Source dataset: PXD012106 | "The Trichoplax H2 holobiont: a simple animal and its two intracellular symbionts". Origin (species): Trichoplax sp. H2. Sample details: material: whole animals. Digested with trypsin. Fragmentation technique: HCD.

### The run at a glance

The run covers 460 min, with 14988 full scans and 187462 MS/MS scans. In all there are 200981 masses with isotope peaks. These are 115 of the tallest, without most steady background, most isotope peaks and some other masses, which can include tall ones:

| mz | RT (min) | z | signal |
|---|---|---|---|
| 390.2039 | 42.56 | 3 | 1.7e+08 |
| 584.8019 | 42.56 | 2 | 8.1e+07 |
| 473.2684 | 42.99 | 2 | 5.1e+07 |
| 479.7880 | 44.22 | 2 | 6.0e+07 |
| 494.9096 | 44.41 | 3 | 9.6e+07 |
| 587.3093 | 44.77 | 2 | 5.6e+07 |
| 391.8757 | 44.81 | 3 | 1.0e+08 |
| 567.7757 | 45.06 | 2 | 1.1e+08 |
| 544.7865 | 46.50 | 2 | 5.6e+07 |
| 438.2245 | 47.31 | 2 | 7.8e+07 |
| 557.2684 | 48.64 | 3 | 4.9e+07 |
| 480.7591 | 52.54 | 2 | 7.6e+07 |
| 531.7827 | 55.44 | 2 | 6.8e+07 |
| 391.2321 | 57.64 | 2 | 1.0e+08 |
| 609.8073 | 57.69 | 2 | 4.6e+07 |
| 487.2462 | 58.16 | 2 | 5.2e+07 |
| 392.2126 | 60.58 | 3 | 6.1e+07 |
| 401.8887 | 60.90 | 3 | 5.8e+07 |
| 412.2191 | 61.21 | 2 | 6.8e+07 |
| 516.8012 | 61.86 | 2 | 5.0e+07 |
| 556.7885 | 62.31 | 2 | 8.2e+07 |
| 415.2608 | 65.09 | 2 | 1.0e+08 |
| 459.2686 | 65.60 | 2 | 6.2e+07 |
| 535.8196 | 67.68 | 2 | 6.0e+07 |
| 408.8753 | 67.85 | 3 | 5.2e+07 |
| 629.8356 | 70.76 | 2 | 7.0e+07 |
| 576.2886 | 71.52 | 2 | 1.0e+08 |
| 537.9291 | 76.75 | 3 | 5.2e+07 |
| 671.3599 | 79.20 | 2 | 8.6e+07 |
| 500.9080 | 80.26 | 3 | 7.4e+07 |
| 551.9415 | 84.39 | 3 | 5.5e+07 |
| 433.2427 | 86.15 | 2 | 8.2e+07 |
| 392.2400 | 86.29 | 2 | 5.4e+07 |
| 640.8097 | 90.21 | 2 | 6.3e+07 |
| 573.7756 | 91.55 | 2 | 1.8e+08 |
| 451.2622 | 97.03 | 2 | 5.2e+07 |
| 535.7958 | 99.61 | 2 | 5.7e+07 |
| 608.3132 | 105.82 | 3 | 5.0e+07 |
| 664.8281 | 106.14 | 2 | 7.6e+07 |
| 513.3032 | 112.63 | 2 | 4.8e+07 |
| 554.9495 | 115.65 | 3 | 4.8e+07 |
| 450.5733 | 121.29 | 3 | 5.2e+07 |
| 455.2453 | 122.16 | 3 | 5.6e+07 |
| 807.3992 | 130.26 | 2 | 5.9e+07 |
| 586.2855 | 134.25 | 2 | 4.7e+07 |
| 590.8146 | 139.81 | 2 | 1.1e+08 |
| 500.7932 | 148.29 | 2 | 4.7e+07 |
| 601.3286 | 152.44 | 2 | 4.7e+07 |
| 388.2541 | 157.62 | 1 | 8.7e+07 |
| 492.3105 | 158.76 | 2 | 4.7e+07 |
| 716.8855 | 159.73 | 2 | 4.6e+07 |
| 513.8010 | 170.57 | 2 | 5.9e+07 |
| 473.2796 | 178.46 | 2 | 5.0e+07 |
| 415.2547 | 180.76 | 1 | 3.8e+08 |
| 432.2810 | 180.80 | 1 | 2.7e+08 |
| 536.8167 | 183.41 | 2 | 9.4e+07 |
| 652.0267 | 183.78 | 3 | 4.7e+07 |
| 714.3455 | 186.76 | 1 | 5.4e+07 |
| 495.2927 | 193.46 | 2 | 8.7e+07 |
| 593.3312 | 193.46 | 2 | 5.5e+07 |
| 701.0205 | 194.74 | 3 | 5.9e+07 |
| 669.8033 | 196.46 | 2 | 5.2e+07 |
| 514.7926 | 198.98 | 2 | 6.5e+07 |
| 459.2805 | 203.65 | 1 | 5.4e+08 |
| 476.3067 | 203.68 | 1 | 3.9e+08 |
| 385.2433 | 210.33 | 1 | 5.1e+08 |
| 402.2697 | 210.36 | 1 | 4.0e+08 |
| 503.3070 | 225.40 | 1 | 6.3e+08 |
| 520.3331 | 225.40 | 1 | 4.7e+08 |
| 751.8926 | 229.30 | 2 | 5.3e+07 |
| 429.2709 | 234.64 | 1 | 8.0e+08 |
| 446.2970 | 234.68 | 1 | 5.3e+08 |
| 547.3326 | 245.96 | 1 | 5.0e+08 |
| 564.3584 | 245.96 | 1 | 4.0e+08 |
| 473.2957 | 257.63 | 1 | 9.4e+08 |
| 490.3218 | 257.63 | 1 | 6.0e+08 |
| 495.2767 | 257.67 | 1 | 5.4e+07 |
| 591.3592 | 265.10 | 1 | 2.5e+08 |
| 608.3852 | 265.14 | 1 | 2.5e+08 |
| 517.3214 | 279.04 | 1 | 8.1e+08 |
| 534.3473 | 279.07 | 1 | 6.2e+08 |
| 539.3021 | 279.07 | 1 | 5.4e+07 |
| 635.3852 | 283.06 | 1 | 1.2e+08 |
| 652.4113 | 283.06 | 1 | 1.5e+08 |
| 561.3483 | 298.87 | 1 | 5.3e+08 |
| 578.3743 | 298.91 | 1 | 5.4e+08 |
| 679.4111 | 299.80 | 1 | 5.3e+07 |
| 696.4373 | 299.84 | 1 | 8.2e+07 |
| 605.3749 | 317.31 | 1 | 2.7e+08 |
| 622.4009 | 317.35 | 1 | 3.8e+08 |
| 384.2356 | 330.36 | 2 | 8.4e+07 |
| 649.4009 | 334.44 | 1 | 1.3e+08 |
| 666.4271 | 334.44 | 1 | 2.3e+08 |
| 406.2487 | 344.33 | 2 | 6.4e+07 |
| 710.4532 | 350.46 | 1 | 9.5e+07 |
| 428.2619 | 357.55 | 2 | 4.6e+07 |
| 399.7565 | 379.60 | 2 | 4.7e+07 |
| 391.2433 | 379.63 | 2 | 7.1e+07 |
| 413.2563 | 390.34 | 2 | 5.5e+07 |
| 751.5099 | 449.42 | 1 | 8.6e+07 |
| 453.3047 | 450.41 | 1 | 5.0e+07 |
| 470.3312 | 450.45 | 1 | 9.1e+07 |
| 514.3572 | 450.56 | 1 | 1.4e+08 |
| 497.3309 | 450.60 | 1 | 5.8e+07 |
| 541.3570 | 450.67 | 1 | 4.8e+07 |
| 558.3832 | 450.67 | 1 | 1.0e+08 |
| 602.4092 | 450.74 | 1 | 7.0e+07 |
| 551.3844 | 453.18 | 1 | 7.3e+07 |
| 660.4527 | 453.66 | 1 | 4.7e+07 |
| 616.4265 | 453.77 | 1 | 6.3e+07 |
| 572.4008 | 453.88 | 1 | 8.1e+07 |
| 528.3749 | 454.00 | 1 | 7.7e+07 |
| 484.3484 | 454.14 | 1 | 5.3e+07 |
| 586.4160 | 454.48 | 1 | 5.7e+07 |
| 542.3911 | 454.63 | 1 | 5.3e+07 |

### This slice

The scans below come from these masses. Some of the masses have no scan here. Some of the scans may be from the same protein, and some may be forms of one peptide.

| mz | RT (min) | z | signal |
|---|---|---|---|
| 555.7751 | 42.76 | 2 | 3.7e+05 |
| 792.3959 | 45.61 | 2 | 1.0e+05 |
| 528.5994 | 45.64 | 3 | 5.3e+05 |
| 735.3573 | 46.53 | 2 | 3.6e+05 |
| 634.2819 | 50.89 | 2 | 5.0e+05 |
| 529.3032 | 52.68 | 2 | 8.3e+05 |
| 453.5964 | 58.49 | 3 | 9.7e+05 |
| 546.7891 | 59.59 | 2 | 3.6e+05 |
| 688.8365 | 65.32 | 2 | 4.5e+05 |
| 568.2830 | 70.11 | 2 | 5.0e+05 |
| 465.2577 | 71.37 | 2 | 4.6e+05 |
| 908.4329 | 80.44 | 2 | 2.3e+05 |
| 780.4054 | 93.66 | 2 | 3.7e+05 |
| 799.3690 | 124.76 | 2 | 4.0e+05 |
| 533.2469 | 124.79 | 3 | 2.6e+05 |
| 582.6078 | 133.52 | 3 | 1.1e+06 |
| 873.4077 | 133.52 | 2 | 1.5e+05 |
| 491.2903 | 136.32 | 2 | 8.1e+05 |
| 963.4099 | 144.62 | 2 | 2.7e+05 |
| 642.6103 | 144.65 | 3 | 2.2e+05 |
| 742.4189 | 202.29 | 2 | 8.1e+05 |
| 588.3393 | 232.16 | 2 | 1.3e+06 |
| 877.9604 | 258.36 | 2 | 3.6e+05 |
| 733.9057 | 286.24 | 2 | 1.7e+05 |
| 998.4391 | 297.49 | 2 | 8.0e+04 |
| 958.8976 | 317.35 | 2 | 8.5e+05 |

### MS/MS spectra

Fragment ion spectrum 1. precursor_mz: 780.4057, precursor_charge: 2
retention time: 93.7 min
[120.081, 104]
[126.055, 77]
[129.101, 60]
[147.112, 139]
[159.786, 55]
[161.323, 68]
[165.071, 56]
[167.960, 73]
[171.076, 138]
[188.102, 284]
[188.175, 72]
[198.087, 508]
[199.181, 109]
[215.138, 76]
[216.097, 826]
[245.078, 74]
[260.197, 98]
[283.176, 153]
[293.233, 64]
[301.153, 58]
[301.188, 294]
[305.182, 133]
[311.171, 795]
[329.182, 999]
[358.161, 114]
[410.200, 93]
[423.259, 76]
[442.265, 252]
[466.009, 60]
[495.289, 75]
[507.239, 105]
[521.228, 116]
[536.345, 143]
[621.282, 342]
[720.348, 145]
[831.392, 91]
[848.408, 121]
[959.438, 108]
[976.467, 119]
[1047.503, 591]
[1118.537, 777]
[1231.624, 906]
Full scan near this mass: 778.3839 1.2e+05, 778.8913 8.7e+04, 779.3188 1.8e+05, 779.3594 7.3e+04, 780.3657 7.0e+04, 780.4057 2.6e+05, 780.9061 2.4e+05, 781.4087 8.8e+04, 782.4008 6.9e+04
Likeliest peptide: NTIIAAQQVNSDGTK
Conf.: confident, 99%
Explained peaks: 129.101 y1-H2O | 147.112 y1 | 188.102 a2 | 198.087 b2-H2O | 215.138 internal-TI | 216.097 b2 | 301.188 a3 | 305.182 y3 | 311.171 b3-H2O | 329.182 b3 | 442.265 b4 | 495.289 b5-H2O | 507.239 y5 | 621.282 y6 | 720.348 y7 | 848.408 y8 | 959.438 y9-NH3 | 976.467 y9 | 1047.503 y10 | 1118.537 y11 | 1231.624 y12

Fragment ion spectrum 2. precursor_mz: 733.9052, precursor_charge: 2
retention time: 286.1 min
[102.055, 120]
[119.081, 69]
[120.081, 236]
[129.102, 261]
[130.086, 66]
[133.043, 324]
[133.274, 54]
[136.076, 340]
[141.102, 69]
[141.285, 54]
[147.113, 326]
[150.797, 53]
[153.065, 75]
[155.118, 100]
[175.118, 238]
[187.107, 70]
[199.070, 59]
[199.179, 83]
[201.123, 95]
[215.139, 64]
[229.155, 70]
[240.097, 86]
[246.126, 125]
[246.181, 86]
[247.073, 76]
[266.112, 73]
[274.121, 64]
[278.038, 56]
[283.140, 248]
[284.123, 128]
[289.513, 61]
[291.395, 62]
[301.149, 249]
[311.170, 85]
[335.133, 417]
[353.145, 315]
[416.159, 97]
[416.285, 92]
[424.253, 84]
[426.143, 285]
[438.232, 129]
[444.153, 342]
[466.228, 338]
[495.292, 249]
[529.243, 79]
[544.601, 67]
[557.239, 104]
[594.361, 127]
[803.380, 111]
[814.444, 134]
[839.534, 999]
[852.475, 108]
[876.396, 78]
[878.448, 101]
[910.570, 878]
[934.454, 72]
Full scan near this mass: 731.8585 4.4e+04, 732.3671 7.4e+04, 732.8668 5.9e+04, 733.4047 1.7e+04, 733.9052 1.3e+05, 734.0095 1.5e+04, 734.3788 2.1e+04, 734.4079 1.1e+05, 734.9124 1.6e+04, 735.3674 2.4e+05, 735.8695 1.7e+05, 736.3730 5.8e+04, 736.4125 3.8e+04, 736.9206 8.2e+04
Likeliest peptide: [Gln->pyro-Glu]-QATC[Carbamidomethyl]IAPVNIAVVK
Conf.: confident, 99%
Explained peaks: 129.102 y1-H2O | 130.086 y1-NH3 | 133.043 C(cam) immonium | 147.113 y1 | 229.155 y2-NH3 | 246.181 y2 | 266.112 b3-H2O | 284.123 b3 | 311.170 internal-PVN | 416.159 a4 | 416.285 y4 | 424.253 internal-PVNI | 426.143 b4-H2O | 444.153 b4 | 495.292 internal-PVNIA | 529.243 a5 | 557.239 b5 | 594.361 internal-PVNIAV | 839.534 y8 | 910.570 y9

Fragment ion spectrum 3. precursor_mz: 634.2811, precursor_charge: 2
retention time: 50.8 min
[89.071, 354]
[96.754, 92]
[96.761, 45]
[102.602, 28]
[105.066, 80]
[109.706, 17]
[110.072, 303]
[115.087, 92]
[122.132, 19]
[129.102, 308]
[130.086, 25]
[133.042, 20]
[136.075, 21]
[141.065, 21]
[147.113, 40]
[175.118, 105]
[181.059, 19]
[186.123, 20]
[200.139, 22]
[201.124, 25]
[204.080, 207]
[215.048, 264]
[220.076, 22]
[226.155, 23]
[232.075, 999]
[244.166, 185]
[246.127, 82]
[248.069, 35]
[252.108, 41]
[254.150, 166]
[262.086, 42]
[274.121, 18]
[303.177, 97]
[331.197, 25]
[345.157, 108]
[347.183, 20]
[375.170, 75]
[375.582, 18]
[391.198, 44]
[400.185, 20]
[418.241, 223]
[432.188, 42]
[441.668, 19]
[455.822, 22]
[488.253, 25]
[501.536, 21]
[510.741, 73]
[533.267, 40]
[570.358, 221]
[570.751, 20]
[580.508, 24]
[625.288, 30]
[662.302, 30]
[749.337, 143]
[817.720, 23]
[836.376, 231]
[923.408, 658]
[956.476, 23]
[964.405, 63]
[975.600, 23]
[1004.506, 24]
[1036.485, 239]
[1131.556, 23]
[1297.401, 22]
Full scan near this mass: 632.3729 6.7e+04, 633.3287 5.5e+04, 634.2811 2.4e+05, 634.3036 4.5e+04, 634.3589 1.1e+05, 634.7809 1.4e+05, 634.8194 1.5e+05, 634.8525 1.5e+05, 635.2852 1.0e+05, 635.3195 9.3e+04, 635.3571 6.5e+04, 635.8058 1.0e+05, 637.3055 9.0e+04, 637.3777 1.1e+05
Likeliest peptide: AC[Carbamidomethyl]ISSSEDGSVR
Conf.: confident, 99%
Explained peaks: 133.042 C(cam) immonium | 175.118 y1 | 201.124 internal-IS | 204.080 a2 | 232.075 b2 | 246.127 internal-C[Carbamidomethyl]I-CO | 274.121 internal-C[Carbamidomethyl]I | 345.157 b3 | 375.170 y7^2 | 418.241 y4 | 432.188 b4 | 533.267 y5 | 625.288 parent-H2O^2 | 662.302 y6 | 749.337 y7 | 836.376 y8 | 923.408 y9 | 1036.485 y10

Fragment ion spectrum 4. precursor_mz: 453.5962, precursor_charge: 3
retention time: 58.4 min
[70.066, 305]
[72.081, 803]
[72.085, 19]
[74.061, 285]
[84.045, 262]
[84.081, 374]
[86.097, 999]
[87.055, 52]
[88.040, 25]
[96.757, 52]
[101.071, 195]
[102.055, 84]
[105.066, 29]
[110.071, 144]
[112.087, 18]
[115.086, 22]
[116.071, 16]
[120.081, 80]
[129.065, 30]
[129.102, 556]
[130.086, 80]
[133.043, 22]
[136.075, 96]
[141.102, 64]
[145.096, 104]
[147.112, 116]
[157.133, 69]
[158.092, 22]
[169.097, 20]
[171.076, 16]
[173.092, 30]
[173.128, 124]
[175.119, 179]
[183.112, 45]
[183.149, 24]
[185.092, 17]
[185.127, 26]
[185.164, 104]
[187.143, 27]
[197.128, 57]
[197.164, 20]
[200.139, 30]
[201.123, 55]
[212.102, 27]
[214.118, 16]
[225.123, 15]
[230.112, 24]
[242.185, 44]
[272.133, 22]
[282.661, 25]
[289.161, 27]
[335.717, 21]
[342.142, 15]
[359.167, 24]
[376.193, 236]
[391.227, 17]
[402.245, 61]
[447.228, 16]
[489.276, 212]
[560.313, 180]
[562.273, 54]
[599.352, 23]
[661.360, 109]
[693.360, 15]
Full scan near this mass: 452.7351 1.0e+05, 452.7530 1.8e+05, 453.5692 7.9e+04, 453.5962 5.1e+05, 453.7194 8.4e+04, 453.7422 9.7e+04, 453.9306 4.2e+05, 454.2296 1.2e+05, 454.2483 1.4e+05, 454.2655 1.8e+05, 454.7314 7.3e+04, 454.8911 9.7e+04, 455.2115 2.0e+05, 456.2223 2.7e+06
Likeliest peptide: IKQTQVTALSNR
Conf.: confident, 99%
Explained peaks: 72.081 V immonium | 74.061 T immonium | 84.045 Q-NH3 immonium | 84.081 K-NH3 immonium | 86.097 L/I immonium | 87.055 N immonium | 101.071 Q immonium | 112.087 R-NH3 immonium | 145.096 internal-TA-CO | 157.133 internal-AL-CO | 158.092 y1-NH3 | 173.092 internal-TA | 173.128 internal-VT-CO | 175.119 y1 | 183.112 internal-VT-H2O | 185.127 internal-AL | 201.123 internal-VT | 212.102 internal-QT-H2O | 230.112 internal-QT | 242.185 b2 | 272.133 y2-NH3 | 289.161 y2 | 359.167 y3-NH3 | 376.193 y3 | 391.227 b7-H2O^2 | 489.276 y4 | 560.313 y5 | 599.352 b5 | 661.360 y6

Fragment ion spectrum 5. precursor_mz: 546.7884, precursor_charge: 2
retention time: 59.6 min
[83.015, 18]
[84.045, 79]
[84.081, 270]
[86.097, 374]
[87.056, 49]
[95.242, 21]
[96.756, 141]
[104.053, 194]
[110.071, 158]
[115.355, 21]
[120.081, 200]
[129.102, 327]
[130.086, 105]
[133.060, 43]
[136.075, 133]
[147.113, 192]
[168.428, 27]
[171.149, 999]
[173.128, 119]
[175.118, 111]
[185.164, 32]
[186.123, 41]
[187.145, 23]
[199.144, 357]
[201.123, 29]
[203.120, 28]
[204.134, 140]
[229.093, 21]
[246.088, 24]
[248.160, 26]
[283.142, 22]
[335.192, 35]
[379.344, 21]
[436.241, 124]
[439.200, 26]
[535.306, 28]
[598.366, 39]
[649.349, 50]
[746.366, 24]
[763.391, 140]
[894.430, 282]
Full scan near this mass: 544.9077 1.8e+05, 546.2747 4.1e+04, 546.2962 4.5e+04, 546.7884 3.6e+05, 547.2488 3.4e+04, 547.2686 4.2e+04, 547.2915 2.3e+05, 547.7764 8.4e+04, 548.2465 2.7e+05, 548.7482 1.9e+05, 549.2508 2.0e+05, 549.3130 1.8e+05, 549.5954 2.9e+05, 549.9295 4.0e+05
Likeliest peptide: VVMNNVTSTK
Conf.: confident, 99%
Explained peaks: 84.081 K-NH3 immonium | 87.056 N immonium | 104.053 M immonium | 129.102 y1-H2O | 130.086 y1-NH3 | 147.113 y1 | 171.149 a2 | 173.128 internal-VT-CO | 199.144 b2 | 201.123 internal-VT | 229.093 internal-NN | 246.088 internal-MN | 248.160 y2 | 335.192 y3 | 436.241 y4 | 535.306 y5 | 649.349 y6 | 746.366 y7-NH3 | 763.391 y7 | 894.430 y8

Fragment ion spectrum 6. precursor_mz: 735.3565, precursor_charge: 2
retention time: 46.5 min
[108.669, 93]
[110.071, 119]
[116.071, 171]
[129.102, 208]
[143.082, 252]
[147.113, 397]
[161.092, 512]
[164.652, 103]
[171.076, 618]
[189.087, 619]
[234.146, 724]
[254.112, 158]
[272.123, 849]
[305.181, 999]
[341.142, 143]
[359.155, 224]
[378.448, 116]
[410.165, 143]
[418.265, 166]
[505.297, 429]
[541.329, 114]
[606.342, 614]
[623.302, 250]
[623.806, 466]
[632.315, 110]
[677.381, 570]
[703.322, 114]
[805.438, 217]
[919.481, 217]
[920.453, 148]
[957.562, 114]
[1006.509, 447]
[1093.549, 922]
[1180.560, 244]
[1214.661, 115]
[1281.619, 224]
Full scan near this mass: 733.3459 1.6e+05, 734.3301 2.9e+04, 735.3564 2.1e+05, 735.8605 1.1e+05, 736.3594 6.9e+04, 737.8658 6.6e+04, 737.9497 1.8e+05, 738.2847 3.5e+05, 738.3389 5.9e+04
Likeliest peptide: STTSSSNQATSIASK
Conf.: confident, 99%
Explained peaks: 129.102 y1-H2O | 147.113 y1 | 161.092 a2 | 171.076 b2-H2O | 189.087 b2 | 234.146 y2 | 272.123 b3-H2O | 305.181 y3 | 359.155 b4-H2O | 418.265 y4 | 505.297 y5 | 606.342 y6 | 632.315 y13-H2O^2 | 677.381 y7 | 805.438 y8 | 919.481 y9 | 1006.509 y10 | 1093.549 y11 | 1281.619 y13

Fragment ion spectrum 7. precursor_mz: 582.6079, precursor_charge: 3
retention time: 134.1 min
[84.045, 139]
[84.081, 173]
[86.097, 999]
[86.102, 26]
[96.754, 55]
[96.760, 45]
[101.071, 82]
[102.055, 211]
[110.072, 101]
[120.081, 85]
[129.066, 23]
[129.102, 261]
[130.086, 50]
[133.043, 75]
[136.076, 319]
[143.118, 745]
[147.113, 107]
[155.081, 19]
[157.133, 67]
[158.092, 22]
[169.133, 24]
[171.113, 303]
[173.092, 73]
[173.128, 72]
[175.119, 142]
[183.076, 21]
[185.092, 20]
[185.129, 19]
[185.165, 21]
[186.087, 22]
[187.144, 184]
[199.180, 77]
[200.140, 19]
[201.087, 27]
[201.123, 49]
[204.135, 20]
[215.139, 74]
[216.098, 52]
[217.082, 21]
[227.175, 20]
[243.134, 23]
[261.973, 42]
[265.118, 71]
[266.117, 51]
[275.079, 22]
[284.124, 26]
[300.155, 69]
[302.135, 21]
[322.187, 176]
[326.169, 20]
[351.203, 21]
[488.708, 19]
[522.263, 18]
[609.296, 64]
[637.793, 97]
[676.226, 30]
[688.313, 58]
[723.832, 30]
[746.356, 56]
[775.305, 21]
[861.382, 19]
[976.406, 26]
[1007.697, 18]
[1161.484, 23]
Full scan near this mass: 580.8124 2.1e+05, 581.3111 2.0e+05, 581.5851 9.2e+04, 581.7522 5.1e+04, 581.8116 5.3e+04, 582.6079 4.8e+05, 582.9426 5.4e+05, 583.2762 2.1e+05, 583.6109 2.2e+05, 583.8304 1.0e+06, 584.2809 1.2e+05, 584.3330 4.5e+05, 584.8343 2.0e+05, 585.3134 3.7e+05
Likeliest peptide: GLEATIGQDDHSAEFR
Conf.: confident, 99%
Explained peaks: 84.045 E-H2O immonium | 86.097 L/I immonium | 101.071 Q immonium | 102.055 E immonium | 110.072 H immonium | 120.081 F immonium | 143.118 a2 | 155.081 internal-AT-H2O | 158.092 y1-NH3 | 171.113 b2 | 173.092 internal-AT | 175.119 y1 | 183.076 internal-EA-H2O | 186.087 internal-GQ | 187.144 internal-TI-CO | 201.087 internal-EA | 215.139 internal-TI | 243.134 internal-LE | 284.124 internal-EAT-H2O | 300.155 b3 | 302.135 internal-EAT | 322.187 y2 | 488.708 y8^2 | 522.263 y4 | 609.296 y5 | 637.793 y11^2 | 688.313 y12^2 | 723.832 y13^2 | 746.356 y6 | 861.382 y7 | 976.406 y8 | 1161.484 y10

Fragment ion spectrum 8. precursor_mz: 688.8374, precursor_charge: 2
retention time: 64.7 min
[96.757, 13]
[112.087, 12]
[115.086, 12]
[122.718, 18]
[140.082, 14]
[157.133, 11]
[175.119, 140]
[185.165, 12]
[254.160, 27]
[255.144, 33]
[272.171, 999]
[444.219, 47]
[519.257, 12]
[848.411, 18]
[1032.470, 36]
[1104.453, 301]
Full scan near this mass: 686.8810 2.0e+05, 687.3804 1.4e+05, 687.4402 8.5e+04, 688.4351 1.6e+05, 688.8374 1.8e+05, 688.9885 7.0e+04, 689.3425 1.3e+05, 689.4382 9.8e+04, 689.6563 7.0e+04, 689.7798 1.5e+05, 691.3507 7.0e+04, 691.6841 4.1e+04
Likeliest peptide: LATNETEVTENR
Conf.: probable, 90%
Explained peaks: 112.087 R-NH3 immonium | 157.133 a2 | 175.119 y1 | 519.257 y4 | 848.411 y7

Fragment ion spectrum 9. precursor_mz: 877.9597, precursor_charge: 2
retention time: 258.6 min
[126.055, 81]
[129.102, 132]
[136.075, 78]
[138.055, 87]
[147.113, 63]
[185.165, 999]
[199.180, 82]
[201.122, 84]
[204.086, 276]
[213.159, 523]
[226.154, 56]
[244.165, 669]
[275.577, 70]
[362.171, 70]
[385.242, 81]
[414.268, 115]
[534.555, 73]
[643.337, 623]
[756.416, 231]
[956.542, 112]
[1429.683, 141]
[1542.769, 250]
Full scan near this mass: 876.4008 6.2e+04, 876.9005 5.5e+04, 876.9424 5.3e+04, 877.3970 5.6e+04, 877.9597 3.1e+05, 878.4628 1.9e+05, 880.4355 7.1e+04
Likeliest peptide: VILDDNESLLGGDGLPK
Conf.: confident, 99%
Explained peaks: 129.102 y1-H2O | 147.113 y1 | 185.165 a2 | 201.122 internal-SL | 213.159 b2 | 226.154 y2-H2O | 244.165 y2 | 414.268 y4 | 643.337 y7 | 756.416 y8 | 956.542 y10 | 1429.683 y14 | 1542.769 y15

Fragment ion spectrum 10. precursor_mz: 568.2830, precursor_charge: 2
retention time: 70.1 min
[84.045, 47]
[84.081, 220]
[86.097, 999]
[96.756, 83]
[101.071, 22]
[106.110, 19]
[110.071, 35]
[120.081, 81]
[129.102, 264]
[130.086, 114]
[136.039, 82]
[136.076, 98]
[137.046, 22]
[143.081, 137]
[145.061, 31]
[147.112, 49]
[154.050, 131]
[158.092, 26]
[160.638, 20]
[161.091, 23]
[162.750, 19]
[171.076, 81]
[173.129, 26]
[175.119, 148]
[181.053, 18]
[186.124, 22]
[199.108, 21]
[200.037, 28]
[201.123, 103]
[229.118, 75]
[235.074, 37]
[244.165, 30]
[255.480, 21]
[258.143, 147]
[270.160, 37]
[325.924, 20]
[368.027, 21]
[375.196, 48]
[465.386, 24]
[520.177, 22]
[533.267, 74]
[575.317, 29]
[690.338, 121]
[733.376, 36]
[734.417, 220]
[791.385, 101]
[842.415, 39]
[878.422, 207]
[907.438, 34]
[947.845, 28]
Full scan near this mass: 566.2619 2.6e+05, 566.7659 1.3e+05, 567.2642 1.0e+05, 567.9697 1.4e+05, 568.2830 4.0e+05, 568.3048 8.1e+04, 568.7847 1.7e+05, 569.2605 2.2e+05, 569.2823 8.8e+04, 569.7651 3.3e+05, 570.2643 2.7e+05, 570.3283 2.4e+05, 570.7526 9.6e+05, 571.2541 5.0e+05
Likeliest peptide: SGLSTDTVAER
Conf.: confident, 99%
Explained peaks: 84.045 E-H2O immonium | 86.097 L/I immonium | 145.061 b2 | 158.092 y1-NH3 | 173.129 internal-LS-CO | 175.119 y1 | 201.123 internal-LS | 258.143 b3 | 375.196 y3 | 575.317 y5 | 690.338 y6 | 791.385 y7 | 878.422 y8

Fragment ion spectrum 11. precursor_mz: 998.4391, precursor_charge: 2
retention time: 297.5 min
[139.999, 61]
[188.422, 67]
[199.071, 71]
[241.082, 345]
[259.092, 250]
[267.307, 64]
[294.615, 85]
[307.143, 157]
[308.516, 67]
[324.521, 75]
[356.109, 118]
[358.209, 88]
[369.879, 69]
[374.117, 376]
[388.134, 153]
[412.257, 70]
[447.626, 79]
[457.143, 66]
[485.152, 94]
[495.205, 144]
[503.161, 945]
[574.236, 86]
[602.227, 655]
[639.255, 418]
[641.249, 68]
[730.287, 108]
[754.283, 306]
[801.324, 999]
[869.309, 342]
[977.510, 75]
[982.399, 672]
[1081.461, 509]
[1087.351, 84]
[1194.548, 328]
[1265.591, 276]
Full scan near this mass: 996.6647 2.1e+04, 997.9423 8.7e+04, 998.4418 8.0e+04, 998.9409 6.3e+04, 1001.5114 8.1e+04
Likeliest peptide: unknown

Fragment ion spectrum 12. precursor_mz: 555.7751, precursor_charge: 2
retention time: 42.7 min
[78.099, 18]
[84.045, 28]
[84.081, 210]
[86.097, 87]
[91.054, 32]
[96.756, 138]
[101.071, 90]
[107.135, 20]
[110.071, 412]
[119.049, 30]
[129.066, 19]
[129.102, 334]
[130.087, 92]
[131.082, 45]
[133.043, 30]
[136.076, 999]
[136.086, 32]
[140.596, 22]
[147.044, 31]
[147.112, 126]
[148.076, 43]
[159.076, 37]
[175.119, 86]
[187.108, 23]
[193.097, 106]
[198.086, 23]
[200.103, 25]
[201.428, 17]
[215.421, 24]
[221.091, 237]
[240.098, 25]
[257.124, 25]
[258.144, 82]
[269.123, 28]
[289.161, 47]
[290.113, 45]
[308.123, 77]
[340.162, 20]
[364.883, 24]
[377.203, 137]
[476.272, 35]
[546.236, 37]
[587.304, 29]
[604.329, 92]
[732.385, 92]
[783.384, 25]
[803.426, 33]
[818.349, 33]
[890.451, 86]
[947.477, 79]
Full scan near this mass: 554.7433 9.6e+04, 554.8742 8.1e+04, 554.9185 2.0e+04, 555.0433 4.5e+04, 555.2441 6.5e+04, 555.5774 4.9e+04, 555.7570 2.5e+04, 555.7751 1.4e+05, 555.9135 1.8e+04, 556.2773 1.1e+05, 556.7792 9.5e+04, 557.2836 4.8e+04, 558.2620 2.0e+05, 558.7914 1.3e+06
Likeliest peptide: YGSAQQVTEK
Conf.: confident, 99%
Explained peaks: 84.045 E-H2O immonium | 84.081 K-NH3 immonium | 101.071 Q immonium | 129.102 y1-H2O | 130.087 y1-NH3 | 131.082 internal-SA-CO | 136.076 Y immonium | 147.112 y1 | 159.076 internal-SA | 193.097 a2 | 200.103 internal-AQ | 221.091 b2 | 257.124 internal-QQ | 258.144 y2-H2O | 290.113 b3-H2O | 308.123 b3 | 377.203 y3 | 476.272 y4 | 587.304 y5-NH3 | 604.329 y5 | 732.385 y6 | 803.426 y7 | 890.451 y8 | 947.477 y9

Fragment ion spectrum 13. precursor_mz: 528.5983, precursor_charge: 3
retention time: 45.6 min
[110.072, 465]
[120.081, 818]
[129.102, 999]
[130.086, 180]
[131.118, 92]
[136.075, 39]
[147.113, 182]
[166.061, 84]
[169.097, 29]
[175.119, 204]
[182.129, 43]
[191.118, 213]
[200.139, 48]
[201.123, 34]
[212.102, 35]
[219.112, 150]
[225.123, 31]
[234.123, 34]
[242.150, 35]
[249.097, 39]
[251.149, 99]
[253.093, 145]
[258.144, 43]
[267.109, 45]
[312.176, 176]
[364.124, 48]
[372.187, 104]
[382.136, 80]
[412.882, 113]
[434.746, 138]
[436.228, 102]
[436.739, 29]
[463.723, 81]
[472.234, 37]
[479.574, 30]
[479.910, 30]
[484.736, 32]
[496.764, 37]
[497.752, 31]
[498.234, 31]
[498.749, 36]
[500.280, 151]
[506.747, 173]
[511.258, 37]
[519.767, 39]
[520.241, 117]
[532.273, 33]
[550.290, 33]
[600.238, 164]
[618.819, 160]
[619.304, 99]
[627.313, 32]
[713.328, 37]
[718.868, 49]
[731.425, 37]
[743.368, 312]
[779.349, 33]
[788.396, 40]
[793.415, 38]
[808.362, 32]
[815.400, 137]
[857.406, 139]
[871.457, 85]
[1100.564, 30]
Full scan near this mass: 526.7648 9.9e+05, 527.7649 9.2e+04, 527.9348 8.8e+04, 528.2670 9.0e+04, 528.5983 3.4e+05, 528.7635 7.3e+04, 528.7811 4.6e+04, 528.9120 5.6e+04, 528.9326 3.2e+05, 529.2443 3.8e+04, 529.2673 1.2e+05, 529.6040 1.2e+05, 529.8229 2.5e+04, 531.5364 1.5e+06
Likeliest peptide: FAEHDIKPNQQEK
Conf.: confident, 99%
Explained peaks: 110.072 H immonium | 120.081 F immonium | 129.102 y1-H2O | 130.086 y1-NH3 | 147.113 y1 | 191.118 a2 | 212.102 internal-PN | 219.112 b2 | 249.097 internal-EH-H2O | 253.093 internal-HD | 258.144 y2-H2O | 267.109 internal-EH | 364.124 internal-EHD-H2O | 372.187 y6^2 | 382.136 internal-EHD | 412.882 y10^3 | 479.574 y12^3 | 479.910 y12^3 M+1 | 532.273 y4 | 550.290 y9^2 | 600.238 b5 | 618.819 y10^2 | 713.328 b6 | 718.868 y12^2 | 743.368 y6 | 871.457 y7

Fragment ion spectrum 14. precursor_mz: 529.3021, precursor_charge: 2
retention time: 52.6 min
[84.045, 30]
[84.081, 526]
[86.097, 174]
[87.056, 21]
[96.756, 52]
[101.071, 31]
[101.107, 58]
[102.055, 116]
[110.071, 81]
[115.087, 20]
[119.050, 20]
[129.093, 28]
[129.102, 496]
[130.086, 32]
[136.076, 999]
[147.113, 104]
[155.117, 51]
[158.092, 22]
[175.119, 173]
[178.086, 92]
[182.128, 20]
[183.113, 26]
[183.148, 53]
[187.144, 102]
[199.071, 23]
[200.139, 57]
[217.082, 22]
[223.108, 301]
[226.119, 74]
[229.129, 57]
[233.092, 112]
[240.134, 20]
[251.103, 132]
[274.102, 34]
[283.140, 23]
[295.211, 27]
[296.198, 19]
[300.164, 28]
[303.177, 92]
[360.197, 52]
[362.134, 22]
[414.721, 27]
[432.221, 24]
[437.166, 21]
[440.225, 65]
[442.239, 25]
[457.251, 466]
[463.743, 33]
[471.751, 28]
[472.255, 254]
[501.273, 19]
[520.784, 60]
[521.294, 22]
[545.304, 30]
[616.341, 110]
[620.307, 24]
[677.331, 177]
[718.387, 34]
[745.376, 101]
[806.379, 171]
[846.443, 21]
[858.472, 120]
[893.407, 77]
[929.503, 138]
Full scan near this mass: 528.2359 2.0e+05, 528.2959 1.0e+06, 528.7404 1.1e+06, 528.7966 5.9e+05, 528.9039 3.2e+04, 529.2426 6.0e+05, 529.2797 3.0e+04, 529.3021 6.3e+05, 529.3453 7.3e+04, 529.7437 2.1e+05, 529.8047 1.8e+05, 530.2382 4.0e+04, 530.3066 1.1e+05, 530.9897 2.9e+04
Likeliest peptide: KALEAIEQR
Conf.: confident, 99%
Explained peaks: 84.045 E-H2O immonium | 84.081 K-NH3 immonium | 86.097 L/I immonium | 101.071 Q immonium | 101.107 a1 | 102.055 E immonium | 158.092 y1-NH3 | 175.119 y1 | 182.128 b2-H2O | 183.113 b2-NH3 | 200.139 b2 | 295.211 b3-H2O | 296.198 b3-NH3 | 300.164 y5-NH3^2 | 303.177 y2 | 432.221 y3 | 520.784 parent-NH3^2 | 545.304 y4 | 616.341 y5 | 858.472 y7 | 929.503 y8
Apparently also in the isolation window: YSEGYPGQR/2 at m/z 528.74, with 251.103 b2 | 360.197 y3 | 437.166 b4 | 457.251 y4 | 677.331 y6 | 806.379 y7 | 893.407 y8

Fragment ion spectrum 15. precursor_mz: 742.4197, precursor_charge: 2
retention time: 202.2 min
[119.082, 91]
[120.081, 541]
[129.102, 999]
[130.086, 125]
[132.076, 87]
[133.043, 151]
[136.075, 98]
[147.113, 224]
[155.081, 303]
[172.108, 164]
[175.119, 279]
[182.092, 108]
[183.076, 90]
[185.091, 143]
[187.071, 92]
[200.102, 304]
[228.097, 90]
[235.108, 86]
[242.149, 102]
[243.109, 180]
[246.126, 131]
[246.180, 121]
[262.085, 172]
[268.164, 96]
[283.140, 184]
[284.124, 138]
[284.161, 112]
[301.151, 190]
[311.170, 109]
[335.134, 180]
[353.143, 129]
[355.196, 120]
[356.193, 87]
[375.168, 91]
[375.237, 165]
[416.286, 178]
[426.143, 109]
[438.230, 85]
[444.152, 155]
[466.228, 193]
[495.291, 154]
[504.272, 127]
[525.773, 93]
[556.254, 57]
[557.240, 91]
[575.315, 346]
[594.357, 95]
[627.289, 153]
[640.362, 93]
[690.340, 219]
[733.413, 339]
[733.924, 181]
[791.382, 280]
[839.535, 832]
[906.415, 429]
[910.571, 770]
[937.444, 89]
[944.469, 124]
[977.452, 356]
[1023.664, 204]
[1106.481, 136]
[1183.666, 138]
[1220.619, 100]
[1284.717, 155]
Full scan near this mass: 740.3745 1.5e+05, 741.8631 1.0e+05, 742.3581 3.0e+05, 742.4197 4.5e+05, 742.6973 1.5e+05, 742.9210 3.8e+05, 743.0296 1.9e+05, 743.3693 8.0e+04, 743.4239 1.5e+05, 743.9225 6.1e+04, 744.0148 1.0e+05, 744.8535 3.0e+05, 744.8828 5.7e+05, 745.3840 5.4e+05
Against scan 2, the neutral mass is about 17.03 Da heavier. Shared peaks include scan 2's y1, y2, y4, y8 and y9. Shifted by that mass: that scan's b3 to 301.151.
Likeliest peptide: QATC[Carbamidomethyl]IAPVNIAVVK
Conf.: confident, 99%
Explained peaks: 129.102 y1-H2O | 130.086 y1-NH3 | 133.043 C(cam) immonium | 147.113 y1 | 172.108 a2 | 182.092 b2-H2O | 183.076 b2-NH3 | 200.102 b2 | 246.180 y2 | 268.164 internal-APV | 283.140 b3-H2O | 284.124 b3-NH3 | 301.151 b3 | 311.170 internal-PVN | 375.168 internal-TC[Carbamidomethyl]I | 416.286 y4 | 444.152 b4-NH3 | 495.291 internal-PVNIA | 556.254 b5-H2O | 557.240 b5-NH3 | 594.357 internal-PVNIAV | 627.289 b6-H2O | 733.413 parent-H2O^2 | 839.535 y8 | 910.571 y9 | 937.444 b9-H2O | 1023.664 y10 | 1284.717 y12

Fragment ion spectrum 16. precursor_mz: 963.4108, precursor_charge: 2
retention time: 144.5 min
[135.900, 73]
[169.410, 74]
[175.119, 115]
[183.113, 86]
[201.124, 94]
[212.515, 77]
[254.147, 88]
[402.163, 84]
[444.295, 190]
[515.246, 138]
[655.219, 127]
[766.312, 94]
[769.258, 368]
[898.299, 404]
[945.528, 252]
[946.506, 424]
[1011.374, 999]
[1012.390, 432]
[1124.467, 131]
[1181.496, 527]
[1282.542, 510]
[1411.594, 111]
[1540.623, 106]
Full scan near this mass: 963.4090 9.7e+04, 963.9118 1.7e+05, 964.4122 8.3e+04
Likeliest peptide: ISANEETGILENC[Carbamidomethyl]C[Carbamidomethyl]C[Carbamidomethyl]R
Conf.: confident, 99%
Explained peaks: 175.119 y1 | 183.113 b2-H2O | 201.124 b2 | 254.147 b3-H2O | 402.163 internal-SANE | 515.246 b5 | 655.219 y4 | 769.258 y5 | 898.299 y6 | 1011.374 y7 | 1124.467 y8 | 1181.496 y9 | 1282.542 y10 | 1411.594 y11 | 1540.623 y12

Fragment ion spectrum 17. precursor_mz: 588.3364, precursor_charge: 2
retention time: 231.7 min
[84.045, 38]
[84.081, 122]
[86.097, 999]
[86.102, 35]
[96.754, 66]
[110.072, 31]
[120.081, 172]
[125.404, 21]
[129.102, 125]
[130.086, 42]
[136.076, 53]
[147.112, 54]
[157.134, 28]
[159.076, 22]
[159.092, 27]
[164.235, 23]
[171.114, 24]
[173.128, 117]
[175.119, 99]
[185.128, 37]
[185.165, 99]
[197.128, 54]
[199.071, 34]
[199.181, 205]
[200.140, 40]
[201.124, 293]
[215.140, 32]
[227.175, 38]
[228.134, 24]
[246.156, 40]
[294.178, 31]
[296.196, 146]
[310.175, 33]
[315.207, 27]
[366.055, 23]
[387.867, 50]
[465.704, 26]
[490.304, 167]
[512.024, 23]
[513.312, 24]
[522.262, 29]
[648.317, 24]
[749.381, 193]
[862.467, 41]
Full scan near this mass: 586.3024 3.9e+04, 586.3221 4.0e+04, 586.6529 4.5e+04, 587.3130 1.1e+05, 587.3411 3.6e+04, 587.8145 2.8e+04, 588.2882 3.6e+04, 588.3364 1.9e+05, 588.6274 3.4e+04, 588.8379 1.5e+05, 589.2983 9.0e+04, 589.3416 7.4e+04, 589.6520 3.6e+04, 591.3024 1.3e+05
Likeliest peptide: LSLISGDPVFK
Conf.: probable, 90%
Explained peaks: 84.081 K-NH3 immonium | 86.097 L/I immonium | 120.081 F immonium | 129.102 y1-H2O | 130.086 y1-NH3 | 147.112 y1 | 173.128 a2 | 197.128 internal-PV | 199.181 internal-LI-CO | 201.124 b2 | 227.175 internal-LI | 294.178 y2 | 296.196 b3-H2O | 490.304 y4 | 749.381 y7 | 862.467 y8

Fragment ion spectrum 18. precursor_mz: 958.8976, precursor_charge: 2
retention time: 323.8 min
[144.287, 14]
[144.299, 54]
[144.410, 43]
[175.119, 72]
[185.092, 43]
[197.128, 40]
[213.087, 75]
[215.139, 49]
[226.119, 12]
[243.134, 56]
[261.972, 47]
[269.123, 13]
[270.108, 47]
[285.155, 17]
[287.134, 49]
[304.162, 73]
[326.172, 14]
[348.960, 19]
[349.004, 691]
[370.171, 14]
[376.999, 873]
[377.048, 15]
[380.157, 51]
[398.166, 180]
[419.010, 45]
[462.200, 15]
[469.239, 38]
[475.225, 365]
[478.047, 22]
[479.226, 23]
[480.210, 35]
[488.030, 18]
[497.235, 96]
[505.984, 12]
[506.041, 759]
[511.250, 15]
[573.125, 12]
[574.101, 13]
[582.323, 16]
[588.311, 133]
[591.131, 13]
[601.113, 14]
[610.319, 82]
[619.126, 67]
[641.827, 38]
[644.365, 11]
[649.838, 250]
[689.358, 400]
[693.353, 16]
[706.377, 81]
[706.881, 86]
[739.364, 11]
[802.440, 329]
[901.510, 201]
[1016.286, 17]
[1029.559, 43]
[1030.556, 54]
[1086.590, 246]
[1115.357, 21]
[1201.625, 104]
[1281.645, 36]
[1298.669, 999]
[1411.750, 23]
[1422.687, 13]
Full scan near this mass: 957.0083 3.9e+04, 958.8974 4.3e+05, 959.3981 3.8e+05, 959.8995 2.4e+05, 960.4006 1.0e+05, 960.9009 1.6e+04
Likeliest peptide: not identified

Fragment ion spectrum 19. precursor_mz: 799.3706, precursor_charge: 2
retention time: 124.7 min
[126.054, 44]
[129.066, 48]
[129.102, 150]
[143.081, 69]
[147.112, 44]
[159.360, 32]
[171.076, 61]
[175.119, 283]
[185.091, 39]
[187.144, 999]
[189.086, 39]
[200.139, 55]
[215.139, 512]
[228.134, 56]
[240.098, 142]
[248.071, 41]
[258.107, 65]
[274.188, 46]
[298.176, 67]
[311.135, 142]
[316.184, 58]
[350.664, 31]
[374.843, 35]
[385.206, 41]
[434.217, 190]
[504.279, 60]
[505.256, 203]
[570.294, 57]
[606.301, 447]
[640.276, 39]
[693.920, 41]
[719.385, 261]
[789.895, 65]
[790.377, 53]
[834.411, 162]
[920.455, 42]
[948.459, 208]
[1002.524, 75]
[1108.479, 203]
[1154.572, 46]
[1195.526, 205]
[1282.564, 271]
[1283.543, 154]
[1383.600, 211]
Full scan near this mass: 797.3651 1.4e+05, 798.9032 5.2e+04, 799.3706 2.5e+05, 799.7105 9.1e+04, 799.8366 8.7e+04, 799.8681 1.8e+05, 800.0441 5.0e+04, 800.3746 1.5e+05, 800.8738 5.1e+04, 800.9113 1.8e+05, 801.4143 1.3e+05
Likeliest peptide: TLTSSC[Carbamidomethyl]NDITAC[Carbamidomethyl]VR
Conf.: confident, 99%
Explained peaks: 171.076 internal-TS-H2O | 175.119 y1 | 187.144 a2 | 189.086 internal-TS | 215.139 b2 | 248.071 internal-SC[Carbamidomethyl] | 274.188 y2 | 298.176 b3-H2O | 316.184 b3 | 385.206 b4-H2O | 434.217 y3 | 505.256 y4 | 606.301 y5 | 719.385 y6 | 790.377 parent-H2O^2 | 834.411 y7 | 948.459 y8 | 1108.479 y9 | 1195.526 y10 | 1282.564 y11 | 1383.600 y12

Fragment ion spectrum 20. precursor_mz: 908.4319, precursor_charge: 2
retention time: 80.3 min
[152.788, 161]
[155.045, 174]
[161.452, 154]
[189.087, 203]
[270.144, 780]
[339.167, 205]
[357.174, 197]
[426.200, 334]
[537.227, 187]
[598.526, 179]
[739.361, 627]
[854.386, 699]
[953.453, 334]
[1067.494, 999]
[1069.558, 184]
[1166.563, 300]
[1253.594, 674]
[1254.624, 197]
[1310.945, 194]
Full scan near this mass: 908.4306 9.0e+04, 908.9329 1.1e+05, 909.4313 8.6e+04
Likeliest peptide: STVSSTSVNVDSSTTTSR
Conf.: probable, 90%
Explained peaks: 189.087 b2 | 270.144 b3-H2O | 357.174 b4-H2O | 739.361 y7 | 854.386 y8 | 953.453 y9 | 1067.494 y10 | 1166.563 y11 | 1253.594 y12

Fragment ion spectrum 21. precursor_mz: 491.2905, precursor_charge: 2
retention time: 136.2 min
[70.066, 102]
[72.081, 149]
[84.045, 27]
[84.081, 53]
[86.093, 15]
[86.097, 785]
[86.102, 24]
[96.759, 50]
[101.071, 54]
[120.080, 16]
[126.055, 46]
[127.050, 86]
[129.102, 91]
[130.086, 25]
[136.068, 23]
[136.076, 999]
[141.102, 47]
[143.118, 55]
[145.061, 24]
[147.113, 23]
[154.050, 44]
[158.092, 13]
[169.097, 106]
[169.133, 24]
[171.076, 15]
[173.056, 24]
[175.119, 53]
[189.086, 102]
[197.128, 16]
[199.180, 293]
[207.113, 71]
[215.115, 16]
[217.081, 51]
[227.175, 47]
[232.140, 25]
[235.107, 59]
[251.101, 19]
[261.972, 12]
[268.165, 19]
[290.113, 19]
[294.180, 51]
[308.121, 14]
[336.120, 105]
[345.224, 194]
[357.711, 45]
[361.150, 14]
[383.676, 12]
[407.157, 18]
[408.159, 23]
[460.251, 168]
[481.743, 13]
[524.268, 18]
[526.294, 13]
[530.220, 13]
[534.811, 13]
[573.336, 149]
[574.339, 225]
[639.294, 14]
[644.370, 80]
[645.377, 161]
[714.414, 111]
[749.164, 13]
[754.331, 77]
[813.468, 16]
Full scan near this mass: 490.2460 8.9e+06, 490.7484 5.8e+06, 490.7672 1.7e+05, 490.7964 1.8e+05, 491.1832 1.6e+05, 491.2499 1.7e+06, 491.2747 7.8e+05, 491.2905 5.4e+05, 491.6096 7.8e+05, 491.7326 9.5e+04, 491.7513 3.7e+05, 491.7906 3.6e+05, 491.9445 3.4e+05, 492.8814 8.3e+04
Likeliest peptide: APVPEVTLR
Conf.: probable, 85%
Other candidates: anything else (unlikely, 15%)
Explained peaks: 70.066 P immonium | 72.081 V immonium | 84.045 E-H2O immonium | 86.097 L/I immonium | 141.102 a2 | 158.092 y1-NH3 | 169.097 b2 | 175.119 y1 | 268.165 b3 | 294.180 internal-PVP | 357.711 y6^2 | 714.414 y6
Apparently also in the isolation window: GDYAIDLGR/2 at m/z 490.25, with 173.056 b2 | 232.140 y2 | 336.120 b3 | 345.224 y3 | 407.157 b4 | 460.251 y4 | 573.336 y5 | 644.370 y6

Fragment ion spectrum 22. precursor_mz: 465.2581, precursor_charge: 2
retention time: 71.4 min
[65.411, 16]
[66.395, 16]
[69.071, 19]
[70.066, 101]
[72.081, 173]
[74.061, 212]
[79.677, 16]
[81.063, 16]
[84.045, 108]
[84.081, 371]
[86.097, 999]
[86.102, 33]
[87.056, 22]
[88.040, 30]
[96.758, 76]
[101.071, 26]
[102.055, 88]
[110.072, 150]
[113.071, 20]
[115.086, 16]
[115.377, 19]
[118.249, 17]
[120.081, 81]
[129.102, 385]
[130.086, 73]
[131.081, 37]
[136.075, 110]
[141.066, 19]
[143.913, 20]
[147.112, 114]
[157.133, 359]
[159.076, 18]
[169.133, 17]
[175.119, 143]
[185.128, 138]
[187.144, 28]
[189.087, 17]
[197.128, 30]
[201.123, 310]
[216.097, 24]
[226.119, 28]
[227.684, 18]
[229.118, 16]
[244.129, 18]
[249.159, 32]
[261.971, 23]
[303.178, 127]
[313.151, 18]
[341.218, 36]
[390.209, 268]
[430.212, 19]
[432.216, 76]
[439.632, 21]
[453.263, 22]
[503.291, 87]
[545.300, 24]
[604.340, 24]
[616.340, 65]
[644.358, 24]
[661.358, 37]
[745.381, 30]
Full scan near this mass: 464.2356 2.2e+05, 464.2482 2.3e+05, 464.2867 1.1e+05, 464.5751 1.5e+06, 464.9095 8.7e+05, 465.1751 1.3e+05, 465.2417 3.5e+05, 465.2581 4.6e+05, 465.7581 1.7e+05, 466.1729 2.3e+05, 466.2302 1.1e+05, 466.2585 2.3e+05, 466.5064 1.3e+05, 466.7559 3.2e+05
Against scan 14, this peptide measures about 128.09 Da lighter. Recurring here: scan 14's y1, y2, y3, y4 and y5.
Likeliest peptide: ALEAIEQR
Conf.: confident, 99%
Explained peaks: 84.045 E-H2O immonium | 86.097 L/I immonium | 101.071 Q immonium | 102.055 E immonium | 157.133 a2 | 175.119 y1 | 185.128 b2 | 303.178 y2 | 432.216 y3 | 545.300 y4 | 616.340 y5 | 745.381 y6

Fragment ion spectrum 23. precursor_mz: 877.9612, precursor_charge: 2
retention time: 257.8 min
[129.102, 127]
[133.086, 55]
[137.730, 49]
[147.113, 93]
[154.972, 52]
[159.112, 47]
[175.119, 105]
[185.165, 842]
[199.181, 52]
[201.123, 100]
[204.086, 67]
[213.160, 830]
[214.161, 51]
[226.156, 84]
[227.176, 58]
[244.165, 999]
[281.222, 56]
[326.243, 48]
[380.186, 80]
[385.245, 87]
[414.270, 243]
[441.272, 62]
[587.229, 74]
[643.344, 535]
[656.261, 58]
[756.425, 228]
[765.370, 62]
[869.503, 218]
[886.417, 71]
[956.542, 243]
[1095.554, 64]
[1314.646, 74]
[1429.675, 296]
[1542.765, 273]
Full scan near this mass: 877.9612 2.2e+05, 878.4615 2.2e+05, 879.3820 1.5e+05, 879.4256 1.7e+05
Same precursor as scan 9. The peaks in common include that scan's y1, y2, y4, y7, y8, y10, y14 and y15.
Likeliest peptide: VILDDNESLLGGDGLPK
Conf.: confident, 99%
Explained peaks: 129.102 y1-H2O | 147.113 y1 | 185.165 a2 | 199.181 internal-IL-CO | 201.123 internal-SL | 213.160 b2 | 214.161 b2 M+1 | 226.156 y2-H2O | 227.176 internal-IL | 244.165 y2 | 326.243 b3 | 414.270 y4 | 441.272 b4 | 643.344 y7 | 756.425 y8 | 869.503 y9 | 886.417 b8 | 956.542 y10 | 1095.554 b10-NH3 | 1314.646 y13 | 1429.675 y14 | 1542.765 y15

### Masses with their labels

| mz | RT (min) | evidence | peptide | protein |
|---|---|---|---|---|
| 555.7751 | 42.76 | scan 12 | YGSAQQVTEK | Uncharacterized protein (B3S3G2) |
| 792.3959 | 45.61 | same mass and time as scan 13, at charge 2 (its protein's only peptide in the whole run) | FAEHDIKPNQQEK | Hexosyltransferase (B3RN75) (rests on one peptide) |
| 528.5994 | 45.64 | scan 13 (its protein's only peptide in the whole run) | FAEHDIKPNQQEK | Hexosyltransferase (B3RN75) (rests on one peptide) |
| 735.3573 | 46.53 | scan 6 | STTSSSNQATSIASK | Uncharacterized protein (B3S3G2) |
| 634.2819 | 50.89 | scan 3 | AC[Carbamidomethyl]ISSSEDGSVR | Uncharacterized protein (B3S4N0) |
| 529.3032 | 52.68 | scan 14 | KALEAIEQR | Syntaxin 1.4 (B3RZQ2) |
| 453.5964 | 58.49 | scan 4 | IKQTQVTALSNR | Syntaxin 1.4 (B3RZQ2) |
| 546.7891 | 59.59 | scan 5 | VVMNNVTSTK | Uncharacterized protein (B3S3G2) |
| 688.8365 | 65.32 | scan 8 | LATNETEVTENR | SH2 domain-containing protein (B3SCQ5) |
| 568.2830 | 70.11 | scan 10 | SGLSTDTVAER | Uncharacterized protein (B3S3G2) |
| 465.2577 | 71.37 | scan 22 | ALEAIEQR | Syntaxin 1.4 (B3RZQ2) |
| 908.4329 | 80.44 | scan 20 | STVSSTSVNVDSSTTTSR | Uncharacterized protein (B3S3G2) |
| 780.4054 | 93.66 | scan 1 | NTIIAAQQVNSDGTK | SH2 domain-containing protein (B3SCQ5) |
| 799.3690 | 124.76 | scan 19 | TLTSSC[Carbamidomethyl]NDITAC[Carbamidomethyl]VR | Uncharacterized protein (B3S4N0) |
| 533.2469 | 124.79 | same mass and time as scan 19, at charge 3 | TLTSSC[Carbamidomethyl]NDITAC[Carbamidomethyl]VR | Uncharacterized protein (B3S4N0) |
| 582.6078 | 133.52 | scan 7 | GLEATIGQDDHSAEFR | Syntaxin 1.4 (B3RZQ2) |
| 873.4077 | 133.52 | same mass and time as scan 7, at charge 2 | GLEATIGQDDHSAEFR | Syntaxin 1.4 (B3RZQ2) |
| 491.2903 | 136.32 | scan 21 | APVPEVTLR | C2 NT-type domain-containing protein (B3RNT5) |
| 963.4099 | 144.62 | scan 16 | ISANEETGILENC[Carbamidomethyl]C[Carbamidomethyl]C[Carbamidomethyl]R | C2 NT-type domain-containing protein (B3RNT5) |
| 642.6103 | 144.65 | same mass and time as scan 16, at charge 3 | ISANEETGILENC[Carbamidomethyl]C[Carbamidomethyl]C[Carbamidomethyl]R | C2 NT-type domain-containing protein (B3RNT5) |
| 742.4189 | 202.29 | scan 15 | QATC[Carbamidomethyl]IAPVNIAVVK | Diphosphomevalonate decarboxylase (B3RV83) |
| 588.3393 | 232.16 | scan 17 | LSLISGDPVFK | C2 NT-type domain-containing protein (B3RNT5) |
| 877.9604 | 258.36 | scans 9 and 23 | VILDDNESLLGGDGLPK | Diphosphomevalonate decarboxylase (B3RV83) |
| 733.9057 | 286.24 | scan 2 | [Gln->pyro-Glu]-QATC[Carbamidomethyl]IAPVNIAVVK | Diphosphomevalonate decarboxylase (B3RV83) |
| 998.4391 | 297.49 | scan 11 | unassigned | - |
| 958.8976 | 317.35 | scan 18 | unassigned | - |

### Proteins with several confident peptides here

- Scans 1 and 8: 2 peptides of SH2 domain-containing protein (TRIADDRAFT_62060, B3SCQ5, Trichoplax adhaerens). These scans cover residues 83-97 and 105-116 of its 478 residues.
- Scans 2, 9, 15 and 23: 2 peptides of Diphosphomevalonate decarboxylase (TRIADDRAFT_55561, B3RV83, Trichoplax adhaerens). These scans cover residues 6-19 and 368-384 of its 385 residues.
- Scans 3 and 19: 2 peptides of Uncharacterized protein (TRIADDRAFT_59146, B3S4N0, Trichoplax adhaerens). These scans cover residues 129-140 and 199-212 of its 293 residues.
- Scans 4, 7, 14 and 22: 4 peptides of Syntaxin 1.4 (TRIADDRAFT_66402, B3RZQ2, Trichoplax adhaerens). These scans cover residues 101-128 and 192-200 of its 307 residues.
- Scans 5, 6, 10, 12 and 20: 5 peptides of Uncharacterized protein (TRIADDRAFT_58710, B3S3G2, Trichoplax adhaerens). These scans cover residues 124-134, 142-151, 319-333, 374-391 and 438-447 of its 469 residues.
- Scans 16, 17 and 21: 3 peptides of C2 NT-type domain-containing protein (TRIADDRAFT_63641, B3RNT5, Trichoplax adhaerens). These scans cover residues 64-79 and 136-155 of its 357 residues.